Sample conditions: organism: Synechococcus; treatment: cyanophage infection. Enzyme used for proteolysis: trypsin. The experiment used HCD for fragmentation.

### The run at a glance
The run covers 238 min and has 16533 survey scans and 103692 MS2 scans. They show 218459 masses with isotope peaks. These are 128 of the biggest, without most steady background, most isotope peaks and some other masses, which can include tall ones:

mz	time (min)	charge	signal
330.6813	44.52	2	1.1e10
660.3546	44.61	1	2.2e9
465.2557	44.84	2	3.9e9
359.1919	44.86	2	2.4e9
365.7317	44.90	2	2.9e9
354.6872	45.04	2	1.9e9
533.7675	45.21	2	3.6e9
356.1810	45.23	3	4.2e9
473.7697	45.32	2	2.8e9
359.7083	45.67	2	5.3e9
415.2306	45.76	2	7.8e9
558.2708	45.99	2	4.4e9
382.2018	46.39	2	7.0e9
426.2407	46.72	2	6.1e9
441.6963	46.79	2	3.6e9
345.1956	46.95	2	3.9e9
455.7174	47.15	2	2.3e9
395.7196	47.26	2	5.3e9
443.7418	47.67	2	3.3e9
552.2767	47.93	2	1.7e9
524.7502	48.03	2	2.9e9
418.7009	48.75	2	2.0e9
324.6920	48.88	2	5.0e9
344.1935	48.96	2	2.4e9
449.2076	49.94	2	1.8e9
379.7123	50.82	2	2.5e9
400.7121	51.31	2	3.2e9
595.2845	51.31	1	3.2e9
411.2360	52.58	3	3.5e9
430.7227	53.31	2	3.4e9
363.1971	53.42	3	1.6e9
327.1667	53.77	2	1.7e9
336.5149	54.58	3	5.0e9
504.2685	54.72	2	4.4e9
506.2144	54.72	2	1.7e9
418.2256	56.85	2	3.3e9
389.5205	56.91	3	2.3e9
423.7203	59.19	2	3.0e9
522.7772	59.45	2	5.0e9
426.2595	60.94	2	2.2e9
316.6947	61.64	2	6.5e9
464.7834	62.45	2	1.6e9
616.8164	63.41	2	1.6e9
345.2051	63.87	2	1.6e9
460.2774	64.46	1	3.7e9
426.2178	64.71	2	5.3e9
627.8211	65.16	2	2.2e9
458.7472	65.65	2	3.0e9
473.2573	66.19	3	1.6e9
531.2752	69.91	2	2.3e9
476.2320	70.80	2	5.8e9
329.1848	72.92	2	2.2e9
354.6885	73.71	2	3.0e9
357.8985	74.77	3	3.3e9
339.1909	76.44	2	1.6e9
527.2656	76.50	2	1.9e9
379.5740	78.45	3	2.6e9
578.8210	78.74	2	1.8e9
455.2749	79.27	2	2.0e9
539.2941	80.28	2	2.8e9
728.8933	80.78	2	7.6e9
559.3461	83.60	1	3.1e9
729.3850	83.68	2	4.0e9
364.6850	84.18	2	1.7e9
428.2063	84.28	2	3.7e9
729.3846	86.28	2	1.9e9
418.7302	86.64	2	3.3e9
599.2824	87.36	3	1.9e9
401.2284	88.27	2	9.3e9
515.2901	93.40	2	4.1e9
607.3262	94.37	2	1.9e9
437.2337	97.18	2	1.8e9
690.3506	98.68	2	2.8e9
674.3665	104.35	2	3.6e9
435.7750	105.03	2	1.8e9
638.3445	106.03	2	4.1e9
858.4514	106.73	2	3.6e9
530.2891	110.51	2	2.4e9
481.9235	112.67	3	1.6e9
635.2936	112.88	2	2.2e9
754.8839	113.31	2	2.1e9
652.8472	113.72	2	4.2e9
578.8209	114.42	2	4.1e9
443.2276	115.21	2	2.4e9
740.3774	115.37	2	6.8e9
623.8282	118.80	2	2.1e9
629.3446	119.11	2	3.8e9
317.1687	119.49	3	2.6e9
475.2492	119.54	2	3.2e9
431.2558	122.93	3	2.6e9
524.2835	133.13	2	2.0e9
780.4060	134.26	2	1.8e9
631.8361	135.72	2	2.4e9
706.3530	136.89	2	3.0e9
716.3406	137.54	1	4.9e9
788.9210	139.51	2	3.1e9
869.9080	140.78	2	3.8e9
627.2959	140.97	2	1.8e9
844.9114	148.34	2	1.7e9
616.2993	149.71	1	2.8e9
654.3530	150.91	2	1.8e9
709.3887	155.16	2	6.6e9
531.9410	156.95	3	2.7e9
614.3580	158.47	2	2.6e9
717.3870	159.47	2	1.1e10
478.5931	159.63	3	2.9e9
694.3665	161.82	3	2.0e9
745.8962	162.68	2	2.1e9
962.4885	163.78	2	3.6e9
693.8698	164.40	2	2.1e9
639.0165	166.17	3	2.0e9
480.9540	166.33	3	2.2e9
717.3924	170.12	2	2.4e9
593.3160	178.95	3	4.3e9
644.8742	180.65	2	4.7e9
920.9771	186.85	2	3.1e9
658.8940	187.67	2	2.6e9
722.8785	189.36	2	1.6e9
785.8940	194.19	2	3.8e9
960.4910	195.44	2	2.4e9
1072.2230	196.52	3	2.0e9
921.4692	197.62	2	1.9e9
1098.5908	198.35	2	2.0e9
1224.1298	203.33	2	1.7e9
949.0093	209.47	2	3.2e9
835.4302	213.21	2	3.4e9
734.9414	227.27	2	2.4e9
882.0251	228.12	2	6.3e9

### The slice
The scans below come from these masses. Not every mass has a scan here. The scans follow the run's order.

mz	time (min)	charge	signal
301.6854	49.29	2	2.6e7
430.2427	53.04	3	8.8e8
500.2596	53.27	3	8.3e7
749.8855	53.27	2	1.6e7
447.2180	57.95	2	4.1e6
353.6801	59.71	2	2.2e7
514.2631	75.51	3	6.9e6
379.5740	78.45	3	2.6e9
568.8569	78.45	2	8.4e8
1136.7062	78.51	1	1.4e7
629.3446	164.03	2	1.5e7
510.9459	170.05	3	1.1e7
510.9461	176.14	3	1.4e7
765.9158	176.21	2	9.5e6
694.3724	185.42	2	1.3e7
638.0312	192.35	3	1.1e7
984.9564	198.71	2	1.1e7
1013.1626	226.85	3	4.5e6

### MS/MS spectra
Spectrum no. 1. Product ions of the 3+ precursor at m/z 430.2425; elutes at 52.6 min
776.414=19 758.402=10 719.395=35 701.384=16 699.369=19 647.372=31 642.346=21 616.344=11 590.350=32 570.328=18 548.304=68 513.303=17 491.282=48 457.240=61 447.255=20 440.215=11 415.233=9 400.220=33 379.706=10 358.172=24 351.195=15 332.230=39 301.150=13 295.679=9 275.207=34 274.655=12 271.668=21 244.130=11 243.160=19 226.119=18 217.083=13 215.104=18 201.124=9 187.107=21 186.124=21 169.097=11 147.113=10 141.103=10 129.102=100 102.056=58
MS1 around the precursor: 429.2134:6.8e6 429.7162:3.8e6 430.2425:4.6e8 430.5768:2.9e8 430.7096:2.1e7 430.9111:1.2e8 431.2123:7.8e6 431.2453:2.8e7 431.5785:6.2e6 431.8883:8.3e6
Peak annotations: {"y_1": 147.113, "y_2": 332.230, "y_3": 447.255, "y_4": 548.304, "y_4++": 274.655, "y_5": 647.372, "y_6": 776.414, "y_10++": 616.344, "b_2": 186.124, "b_3": 301.150, "b_4": 400.220, "b_5": 513.303, "b_6": 642.346, "y_1-H2O": 129.102, "y_6-H2O": 758.402, "y_6-H2O++": 379.706, "b_2-NH3": 169.097, "imm. E": 102.056}
Likeliest peptide: GKDVIEVTDK(+57.02)K (0.50); or GKDVIEVTD(+57.02)KK (0.15)
The fragments leave the site open.

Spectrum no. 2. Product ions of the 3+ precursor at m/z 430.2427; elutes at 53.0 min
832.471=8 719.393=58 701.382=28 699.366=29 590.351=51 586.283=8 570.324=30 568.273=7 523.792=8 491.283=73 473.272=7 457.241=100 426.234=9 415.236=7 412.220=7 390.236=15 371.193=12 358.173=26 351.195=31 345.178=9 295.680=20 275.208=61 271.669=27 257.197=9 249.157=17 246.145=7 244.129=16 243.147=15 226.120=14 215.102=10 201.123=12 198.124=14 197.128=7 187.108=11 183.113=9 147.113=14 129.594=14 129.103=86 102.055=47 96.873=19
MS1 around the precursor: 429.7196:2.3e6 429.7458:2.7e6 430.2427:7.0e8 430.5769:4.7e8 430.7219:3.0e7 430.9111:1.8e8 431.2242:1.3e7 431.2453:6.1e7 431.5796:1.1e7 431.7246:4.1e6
Peak annotations: {"y_1": 147.113, "y_2": 275.208, "y_3": 390.236, "y_4": 491.283, "y_4++": 246.145, "y_5": 590.351, "y_5++": 295.680, "y_6": 719.393, "y_7": 832.471, "y_9++": 523.792, "b_2": 243.147, "b_3": 358.173, "b_4": 457.241, "b_5": 570.324, "b_6": 699.366, "y_1-H2O": 129.103, "y_2-H2O": 257.197, "y_2-NH3++": 129.594, "y_3-NH3++": 187.108, "y_4-H2O": 473.272, "y_6-H2O": 701.382, "y_6-H2O++": 351.195, "b_2-NH3": 226.120, "int VT-H2O": 183.113, "int VT": 201.123, "int DV": 215.102, "int KD": 244.129, "int TDK": 345.178, "imm. E": 102.055}
Likeliest peptide: (+57.02)-GKDVIEVTDKK (0.65); or GK(+57.02)DVIEVTDKK (0.10)
The fragments leave the site open.

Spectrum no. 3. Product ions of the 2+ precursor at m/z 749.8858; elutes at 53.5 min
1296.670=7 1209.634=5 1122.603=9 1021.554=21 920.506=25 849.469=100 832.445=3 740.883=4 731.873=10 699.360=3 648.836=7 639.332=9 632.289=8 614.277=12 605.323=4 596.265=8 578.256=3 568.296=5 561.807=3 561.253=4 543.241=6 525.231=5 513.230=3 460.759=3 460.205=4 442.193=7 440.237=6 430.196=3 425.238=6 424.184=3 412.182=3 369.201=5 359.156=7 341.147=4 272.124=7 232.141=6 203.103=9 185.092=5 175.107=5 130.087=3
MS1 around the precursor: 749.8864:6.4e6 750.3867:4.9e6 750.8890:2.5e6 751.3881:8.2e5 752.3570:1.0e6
Peak annotations: {"y_2": 232.141, "y_3": 369.201, "y_4": 440.237, "y_5": 568.296, "y_6": 639.332, "y_8": 849.469, "y_8++": 425.238, "y_9": 920.506, "y_9++": 460.759, "y_10": 1021.554, "y_11": 1122.603, "y_11++": 561.807, "y_12": 1209.634, "y_12++": 605.323, "y_13": 1296.670, "y_13++": 648.836, "y_14++": 699.360, "b_2": 203.103, "y_8-NH3": 832.445, "b_2-H2O": 185.092, "b_3-H2O": 272.124, "b_4-H2O": 359.156, "b_5-H2O": 460.205, "b_6-H2O": 561.253, "b_7-H2O": 632.289, "a_2": 175.107, "precursor-H2O++": 740.883}
Likeliest peptide: TTSSTTAPIAQAHGR (0.99)

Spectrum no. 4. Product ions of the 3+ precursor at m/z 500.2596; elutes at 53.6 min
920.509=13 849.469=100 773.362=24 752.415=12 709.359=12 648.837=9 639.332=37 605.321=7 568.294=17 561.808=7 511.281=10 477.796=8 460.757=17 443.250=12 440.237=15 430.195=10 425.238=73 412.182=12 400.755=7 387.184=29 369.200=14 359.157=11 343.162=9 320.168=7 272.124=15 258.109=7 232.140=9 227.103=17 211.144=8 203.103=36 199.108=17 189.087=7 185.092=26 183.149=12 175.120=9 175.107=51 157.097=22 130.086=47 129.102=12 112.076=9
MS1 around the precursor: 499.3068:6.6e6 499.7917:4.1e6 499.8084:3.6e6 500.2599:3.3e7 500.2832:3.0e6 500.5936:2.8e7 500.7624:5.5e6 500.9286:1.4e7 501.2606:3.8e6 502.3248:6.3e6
Same neutral mass as scan 3, in a different charge state and at about the same time. The peaks in common include that scan's y_6, y_8, y_8++, y_9, y_9++, y_11++, y_12++ and y_13++.
Peak annotations: {"y_1": 175.120, "y_2": 232.140, "y_3": 369.200, "y_4": 440.237, "y_5": 568.294, "y_6": 639.332, "y_6++": 320.168, "y_7": 752.415, "y_8": 849.469, "y_8++": 425.238, "y_9": 920.509, "y_9++": 460.757, "y_10++": 511.281, "y_11++": 561.808, "y_12++": 605.321, "y_13++": 648.837, "b_2": 203.103, "b_2-H2O": 185.092, "b_3-H2O": 272.124, "b_4-H2O": 359.157, "a_2": 175.107, "int PI-CO": 183.149, "int TS": 189.087, "int PI": 211.144}
Likeliest peptide: TTSSTTAPIAQAHGR (0.99)

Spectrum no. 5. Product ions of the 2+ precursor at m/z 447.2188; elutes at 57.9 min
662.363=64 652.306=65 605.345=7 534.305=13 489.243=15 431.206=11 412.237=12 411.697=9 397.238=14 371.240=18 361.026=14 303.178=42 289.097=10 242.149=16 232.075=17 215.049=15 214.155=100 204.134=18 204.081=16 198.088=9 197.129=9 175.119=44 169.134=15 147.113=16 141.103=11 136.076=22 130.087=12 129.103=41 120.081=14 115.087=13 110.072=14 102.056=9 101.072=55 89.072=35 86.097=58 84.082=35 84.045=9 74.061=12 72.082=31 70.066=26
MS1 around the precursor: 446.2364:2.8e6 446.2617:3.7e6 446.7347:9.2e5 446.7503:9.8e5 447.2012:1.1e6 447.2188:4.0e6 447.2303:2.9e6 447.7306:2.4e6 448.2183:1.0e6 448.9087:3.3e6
Peak annotations: {"y_1": 175.119, "y_3": 371.240, "y_4": 534.305, "y_5": 605.345, "y_5++": 303.178, "y_6": 662.363, "y_7++": 411.697, "b_2": 232.075, "b_3": 289.097, "a_2": 204.081, "imm. P": 70.066, "imm. V": 72.082, "imm. Y": 136.076}
Likeliest peptide: AC(+57.02)GAYPVR (0.99)

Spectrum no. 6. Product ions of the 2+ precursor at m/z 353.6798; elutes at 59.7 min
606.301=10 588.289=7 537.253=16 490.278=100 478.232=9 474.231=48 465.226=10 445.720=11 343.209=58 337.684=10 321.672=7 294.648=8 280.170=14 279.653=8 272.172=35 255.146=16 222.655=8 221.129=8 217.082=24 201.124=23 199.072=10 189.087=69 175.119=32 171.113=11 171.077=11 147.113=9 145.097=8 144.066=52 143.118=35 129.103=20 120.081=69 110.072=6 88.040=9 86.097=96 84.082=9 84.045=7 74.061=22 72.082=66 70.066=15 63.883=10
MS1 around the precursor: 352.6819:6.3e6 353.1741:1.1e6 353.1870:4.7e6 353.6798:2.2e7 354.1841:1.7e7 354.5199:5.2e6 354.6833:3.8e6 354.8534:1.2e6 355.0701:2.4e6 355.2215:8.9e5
Peak annotations: no assignments
Likeliest peptide: no confident match

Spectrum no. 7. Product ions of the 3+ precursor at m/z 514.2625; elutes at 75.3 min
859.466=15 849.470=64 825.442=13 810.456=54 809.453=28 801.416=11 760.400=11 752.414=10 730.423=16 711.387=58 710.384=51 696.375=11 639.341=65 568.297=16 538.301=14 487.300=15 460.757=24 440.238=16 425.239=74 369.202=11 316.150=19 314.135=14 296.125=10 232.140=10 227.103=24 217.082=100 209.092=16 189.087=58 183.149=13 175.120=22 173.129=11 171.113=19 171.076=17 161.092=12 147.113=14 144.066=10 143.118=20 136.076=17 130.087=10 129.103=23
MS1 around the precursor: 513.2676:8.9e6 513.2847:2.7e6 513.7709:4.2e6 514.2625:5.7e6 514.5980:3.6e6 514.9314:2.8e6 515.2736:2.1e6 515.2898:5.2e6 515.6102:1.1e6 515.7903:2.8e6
Relative to scan 3, this peptide measures about 42.01 Da heavier. Shared peaks include that scan's y_2, y_3, y_4, y_5, y_6, y_8, y_8++ and y_9++.
Peak annotations: {"y_1": 175.120, "y_2": 232.140, "y_3": 369.202, "y_4": 440.238, "y_5": 568.297, "y_6": 639.341, "y_7": 752.414, "y_8": 849.470, "y_8++": 425.239, "y_9++": 460.757, "b_1": 144.066, "b_2-H2O": 227.103, "b_3-H2O": 314.135}
Likeliest peptide: (+42.01)-TTSSTTAPIAQAHGR (0.99)

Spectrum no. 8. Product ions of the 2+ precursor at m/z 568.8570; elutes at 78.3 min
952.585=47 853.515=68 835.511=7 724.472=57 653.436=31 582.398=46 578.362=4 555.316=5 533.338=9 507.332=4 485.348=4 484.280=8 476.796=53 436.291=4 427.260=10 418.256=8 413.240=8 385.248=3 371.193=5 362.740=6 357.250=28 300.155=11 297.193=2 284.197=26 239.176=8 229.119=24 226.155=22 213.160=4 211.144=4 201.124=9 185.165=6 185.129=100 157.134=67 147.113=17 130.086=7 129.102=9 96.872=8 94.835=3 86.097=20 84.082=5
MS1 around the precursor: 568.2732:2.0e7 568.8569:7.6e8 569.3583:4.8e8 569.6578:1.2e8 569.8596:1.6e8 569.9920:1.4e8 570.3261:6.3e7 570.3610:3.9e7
Peak annotations: {"y_1": 147.113, "y_3": 357.250, "y_4": 485.348, "y_5": 582.398, "y_6": 653.436, "y_7": 724.472, "y_7++": 362.740, "y_8": 853.515, "y_8++": 427.260, "y_9": 952.585, "y_9++": 476.796, "y_10++": 533.338, "b_2": 185.129, "b_3": 284.197, "b_4": 413.240, "b_5": 484.280, "b_6": 555.316, "y_1-H2O": 129.102, "y_1-NH3": 130.086, "y_8-H2O": 835.511, "y_8-H2O++": 418.256, "a_2": 157.134, "a_4": 385.248, "int LV-CO": 185.165, "int VE-CO": 201.124, "int PI": 211.144, "int LV": 213.160, "int PK": 226.155, "int VE": 229.119, "int APK": 297.193, "int VEA": 300.155, "int VEAA": 371.193, "int PKPI": 436.291, "imm. K-NH3": 84.082, "imm. L/I": 86.097}
Likeliest peptide: ALVEAAPKPIK (0.99)

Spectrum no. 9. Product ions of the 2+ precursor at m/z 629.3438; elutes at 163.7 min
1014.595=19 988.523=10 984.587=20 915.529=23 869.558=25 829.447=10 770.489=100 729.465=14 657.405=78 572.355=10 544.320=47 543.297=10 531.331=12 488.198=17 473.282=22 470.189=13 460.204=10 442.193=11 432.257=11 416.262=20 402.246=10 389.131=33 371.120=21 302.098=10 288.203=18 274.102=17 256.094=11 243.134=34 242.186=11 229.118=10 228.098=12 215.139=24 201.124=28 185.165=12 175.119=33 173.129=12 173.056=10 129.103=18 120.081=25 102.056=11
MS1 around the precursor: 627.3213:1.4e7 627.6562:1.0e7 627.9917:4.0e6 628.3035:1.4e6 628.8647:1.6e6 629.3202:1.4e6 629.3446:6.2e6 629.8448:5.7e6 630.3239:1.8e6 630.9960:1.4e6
Peak annotations: {"y_1": 175.119, "y_2": 288.203, "y_3": 416.262, "y_4": 544.320, "y_5": 657.405, "y_6": 770.489, "y_7": 869.558, "y_8": 984.587, "b_2": 173.056, "b_3": 274.102, "b_4": 389.131, "b_5": 488.198, "b_3-H2O": 256.094, "b_4-H2O": 371.120, "b_5-H2O": 470.189, "a_5": 460.204}
Likeliest peptide: DGTDVLLQQLR (0.99)

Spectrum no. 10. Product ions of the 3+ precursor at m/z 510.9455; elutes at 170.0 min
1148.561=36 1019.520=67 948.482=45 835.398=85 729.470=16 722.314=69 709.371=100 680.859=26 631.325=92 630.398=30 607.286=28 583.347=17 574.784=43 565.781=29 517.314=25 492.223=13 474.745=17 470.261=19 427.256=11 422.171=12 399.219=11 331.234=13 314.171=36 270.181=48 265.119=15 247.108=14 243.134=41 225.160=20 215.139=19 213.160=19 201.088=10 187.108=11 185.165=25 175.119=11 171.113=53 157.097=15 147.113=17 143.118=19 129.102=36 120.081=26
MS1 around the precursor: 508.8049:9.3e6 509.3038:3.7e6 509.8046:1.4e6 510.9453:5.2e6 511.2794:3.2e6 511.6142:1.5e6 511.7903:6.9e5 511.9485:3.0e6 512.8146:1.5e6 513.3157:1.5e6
Peak annotations: {"y_1": 147.113, "y_3": 422.171, "y_4": 607.286, "y_5": 722.314, "y_6": 835.398, "y_7": 948.482, "y_7++": 474.745, "y_8": 1019.520, "y_9": 1148.561, "y_9++": 574.784, "y_10++": 631.325, "y_11++": 680.859, "y_12++": 709.371, "b_2": 171.113, "b_3": 270.181, "b_6": 583.347, "y_1-H2O": 129.102, "y_9-H2O++": 565.781, "a_2": 143.118, "int GV": 157.097, "int VL-CO": 185.165, "int EA": 201.088, "int VL": 213.160, "int LE-CO": 215.139, "int LE": 243.134, "int LEA": 314.171, "int LEAL": 427.256}
Likeliest peptide: IGVLEALIDK(+57.02)C(+57.02)DK (0.85)

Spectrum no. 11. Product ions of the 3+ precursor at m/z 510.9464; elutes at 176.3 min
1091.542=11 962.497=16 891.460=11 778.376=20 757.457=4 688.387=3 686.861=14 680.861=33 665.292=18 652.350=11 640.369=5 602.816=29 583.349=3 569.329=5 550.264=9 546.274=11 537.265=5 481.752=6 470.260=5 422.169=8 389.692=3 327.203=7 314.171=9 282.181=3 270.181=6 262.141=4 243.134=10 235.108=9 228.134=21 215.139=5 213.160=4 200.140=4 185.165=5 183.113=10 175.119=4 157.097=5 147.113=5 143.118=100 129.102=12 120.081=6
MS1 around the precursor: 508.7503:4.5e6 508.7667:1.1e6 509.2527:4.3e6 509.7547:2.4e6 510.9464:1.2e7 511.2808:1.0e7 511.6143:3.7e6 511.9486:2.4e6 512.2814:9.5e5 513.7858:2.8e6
Peak annotations: {"y_1": 147.113, "y_2": 262.141, "y_3": 422.169, "y_4": 550.264, "y_5": 665.292, "y_6": 778.376, "y_6++": 389.692, "y_7": 891.460, "y_8": 962.497, "y_8++": 481.752, "y_9": 1091.542, "y_9++": 546.274, "y_10++": 602.816, "y_11++": 652.350, "y_12++": 680.861, "b_2": 228.134, "b_3": 327.203, "b_5": 569.329, "b_6": 640.369, "y_1-H2O": 129.102, "y_9-H2O++": 537.265, "a_1": 143.118, "a_2": 200.140, "int GV": 157.097, "int VL-CO": 185.165, "int VL": 213.160, "int LE-CO": 215.139, "int LE": 243.134, "int GVL": 270.181, "int LEA": 314.171}
Likeliest peptide: (+57.02)-IGVLEALIDKC(+57.02)DK (0.85)

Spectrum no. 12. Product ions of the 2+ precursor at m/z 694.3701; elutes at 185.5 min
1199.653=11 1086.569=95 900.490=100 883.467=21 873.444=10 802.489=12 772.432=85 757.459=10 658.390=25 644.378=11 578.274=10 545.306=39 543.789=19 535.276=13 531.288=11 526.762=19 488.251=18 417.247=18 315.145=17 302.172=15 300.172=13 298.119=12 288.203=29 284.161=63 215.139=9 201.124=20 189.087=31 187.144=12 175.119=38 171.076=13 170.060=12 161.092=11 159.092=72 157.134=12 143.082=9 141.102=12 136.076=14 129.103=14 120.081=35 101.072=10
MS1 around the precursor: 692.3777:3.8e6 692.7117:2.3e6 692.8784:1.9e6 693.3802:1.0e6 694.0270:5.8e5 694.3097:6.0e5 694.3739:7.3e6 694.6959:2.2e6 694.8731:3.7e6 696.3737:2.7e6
Peak annotations: {"y_1": 175.119, "y_2": 288.203, "y_3": 417.247, "y_4": 545.306, "y_5": 658.390, "y_6": 772.432, "y_7": 900.490, "y_8": 1086.569, "y_8++": 543.789, "y_9": 1199.653, "b_2": 189.087, "b_3": 302.172, "b_4": 488.251, "y_7-NH3": 883.467, "y_8-NH3++": 535.276, "b_2-H2O": 171.076, "b_3-H2O": 284.161, "a_2": 161.092, "int TI-CO": 187.144, "int TI": 215.139, "int IW": 300.172, "int WQ": 315.145, "imm. Q": 101.072, "imm. W": 159.092}
Likeliest peptide: STIWQNIQELR (0.99)

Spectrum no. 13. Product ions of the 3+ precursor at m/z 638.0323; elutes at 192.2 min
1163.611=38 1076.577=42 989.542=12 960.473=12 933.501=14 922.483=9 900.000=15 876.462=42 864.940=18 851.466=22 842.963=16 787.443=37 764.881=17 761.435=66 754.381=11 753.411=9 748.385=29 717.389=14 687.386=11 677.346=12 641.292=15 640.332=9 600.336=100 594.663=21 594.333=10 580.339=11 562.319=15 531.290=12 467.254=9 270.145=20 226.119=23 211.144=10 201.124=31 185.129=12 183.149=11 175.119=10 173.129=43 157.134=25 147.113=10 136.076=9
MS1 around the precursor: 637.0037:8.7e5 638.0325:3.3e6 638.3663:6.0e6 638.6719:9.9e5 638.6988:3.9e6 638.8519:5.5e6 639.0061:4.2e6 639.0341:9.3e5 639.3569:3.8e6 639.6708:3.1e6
Peak annotations: {"y_1": 147.113, "y_6": 562.319, "y_7": 677.346, "y_8": 748.385, "y_9": 933.501, "y_9++": 467.254, "y_11++": 580.339, "y_13++": 687.386, "y_15++": 787.443, "y_16++": 851.466, "y_17++": 900.000, "y_17+++": 600.336, "b_2": 211.144, "b_7": 753.411, "y_16-NH3++": 842.963, "a_2": 183.149, "int PQSLVD": 640.332}
Likeliest peptide: IPQSLVDLLK(+57.02)ADASGTVK (0.90)

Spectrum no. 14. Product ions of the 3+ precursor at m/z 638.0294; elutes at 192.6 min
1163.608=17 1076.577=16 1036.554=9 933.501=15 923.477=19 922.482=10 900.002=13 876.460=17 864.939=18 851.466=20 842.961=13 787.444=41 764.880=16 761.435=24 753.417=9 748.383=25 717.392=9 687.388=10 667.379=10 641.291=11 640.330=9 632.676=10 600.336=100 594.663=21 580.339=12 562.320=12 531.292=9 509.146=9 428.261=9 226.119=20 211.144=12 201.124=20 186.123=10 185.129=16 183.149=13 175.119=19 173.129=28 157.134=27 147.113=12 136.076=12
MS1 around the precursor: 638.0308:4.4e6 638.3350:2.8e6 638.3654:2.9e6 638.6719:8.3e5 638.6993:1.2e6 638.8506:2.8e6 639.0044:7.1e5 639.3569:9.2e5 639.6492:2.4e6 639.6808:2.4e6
The same precursor as scan 13 and at about the same time. The peaks in common include scan 13's y_8, y_9, y_11++, y_13++, y_15++, y_16++, y_17++ and y_17+++.
Peak annotations: {"y_1": 147.113, "y_6": 562.320, "y_8": 748.383, "y_9": 933.501, "y_11++": 580.339, "y_13++": 687.388, "y_15++": 787.444, "y_16++": 851.466, "y_17++": 900.002, "y_17+++": 600.336, "b_2": 211.144, "b_7": 753.417, "y_16-NH3++": 842.961, "a_2": 183.149, "int PQSLVD": 640.330}
Likeliest peptide: IPQSLVDLLK(+57.02)ADASGTVK (0.90)

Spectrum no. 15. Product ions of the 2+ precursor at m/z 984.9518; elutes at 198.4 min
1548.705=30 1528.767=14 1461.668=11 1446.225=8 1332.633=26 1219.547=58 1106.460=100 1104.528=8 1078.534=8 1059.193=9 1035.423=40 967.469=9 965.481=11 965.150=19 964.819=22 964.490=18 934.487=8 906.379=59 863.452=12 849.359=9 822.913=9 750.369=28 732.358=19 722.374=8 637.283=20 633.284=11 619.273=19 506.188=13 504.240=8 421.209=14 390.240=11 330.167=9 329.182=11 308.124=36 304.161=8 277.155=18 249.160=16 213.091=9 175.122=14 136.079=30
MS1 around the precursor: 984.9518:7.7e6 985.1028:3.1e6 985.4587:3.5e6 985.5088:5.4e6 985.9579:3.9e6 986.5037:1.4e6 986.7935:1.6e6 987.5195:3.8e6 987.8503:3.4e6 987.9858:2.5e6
Peak annotations: {"y_2": 304.161, "y_4": 504.240, "y_5": 633.284, "y_7": 849.359, "y_8": 906.379, "y_9": 1035.423, "y_10": 1106.460, "y_11": 1219.547, "y_12": 1332.633, "y_13": 1461.668, "y_14": 1548.705, "b_3": 308.124, "b_4": 421.209, "b_6": 637.283, "b_7": 750.369, "b_8": 863.452, "b_9": 934.487, "b_6-H2O": 619.273, "b_7-H2O": 732.358, "a_7": 722.374, "int YI-CO": 249.160, "int YI": 277.155, "int ISE": 330.167}
Likeliest peptide: SGYISELIAEGTDEAEER (0.90)

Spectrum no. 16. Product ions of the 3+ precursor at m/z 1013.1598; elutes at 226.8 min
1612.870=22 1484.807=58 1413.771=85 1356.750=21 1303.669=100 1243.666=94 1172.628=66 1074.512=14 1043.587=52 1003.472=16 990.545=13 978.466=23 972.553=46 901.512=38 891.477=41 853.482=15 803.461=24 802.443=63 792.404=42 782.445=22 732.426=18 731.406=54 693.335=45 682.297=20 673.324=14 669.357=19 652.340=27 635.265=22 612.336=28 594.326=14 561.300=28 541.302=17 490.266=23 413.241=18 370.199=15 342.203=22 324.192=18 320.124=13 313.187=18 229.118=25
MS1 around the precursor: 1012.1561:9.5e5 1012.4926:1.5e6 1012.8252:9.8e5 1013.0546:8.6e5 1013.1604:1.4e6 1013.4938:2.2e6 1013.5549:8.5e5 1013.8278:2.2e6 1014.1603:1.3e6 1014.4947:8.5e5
Peak annotations: {"y_6": 693.335, "y_7": 792.404, "y_8": 891.477, "y_9": 990.545, "y_12": 1303.669, "y_12++": 652.340, "b_3": 320.124, "b_6": 635.265, "b_10": 1003.472, "b_11": 1074.512, "int DVVV": 413.241}
Likeliest peptide: FGDVTDPASIAAEAFNQPTDVVVSC(+57.02)LASR (0.90)

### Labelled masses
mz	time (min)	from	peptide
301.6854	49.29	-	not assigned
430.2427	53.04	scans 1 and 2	(+57.02)-GKDVIEVTDKK (uncertain)
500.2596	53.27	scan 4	TTSSTTAPIAQAHGR
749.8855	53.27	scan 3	TTSSTTAPIAQAHGR
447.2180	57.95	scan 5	AC(+57.02)GAYPVR
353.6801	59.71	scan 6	not assigned
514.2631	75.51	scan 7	(+42.01)-TTSSTTAPIAQAHGR
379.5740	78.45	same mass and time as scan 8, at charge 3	ALVEAAPKPIK
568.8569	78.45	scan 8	ALVEAAPKPIK
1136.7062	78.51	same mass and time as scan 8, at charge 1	ALVEAAPKPIK
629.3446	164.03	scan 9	DGTDVLLQQLR
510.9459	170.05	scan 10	IGVLEALIDK(+57.02)C(+57.02)DK
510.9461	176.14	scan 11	(+57.02)-IGVLEALIDKC(+57.02)DK
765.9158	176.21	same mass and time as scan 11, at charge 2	(+57.02)-IGVLEALIDKC(+57.02)DK
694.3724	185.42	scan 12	STIWQNIQELR
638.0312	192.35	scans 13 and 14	IPQSLVDLLK(+57.02)ADASGTVK
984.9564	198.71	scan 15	SGYISELIAEGTDEAEER
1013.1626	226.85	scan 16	FGDVTDPASIAAEAFNQPTDVVVSC(+57.02)LASR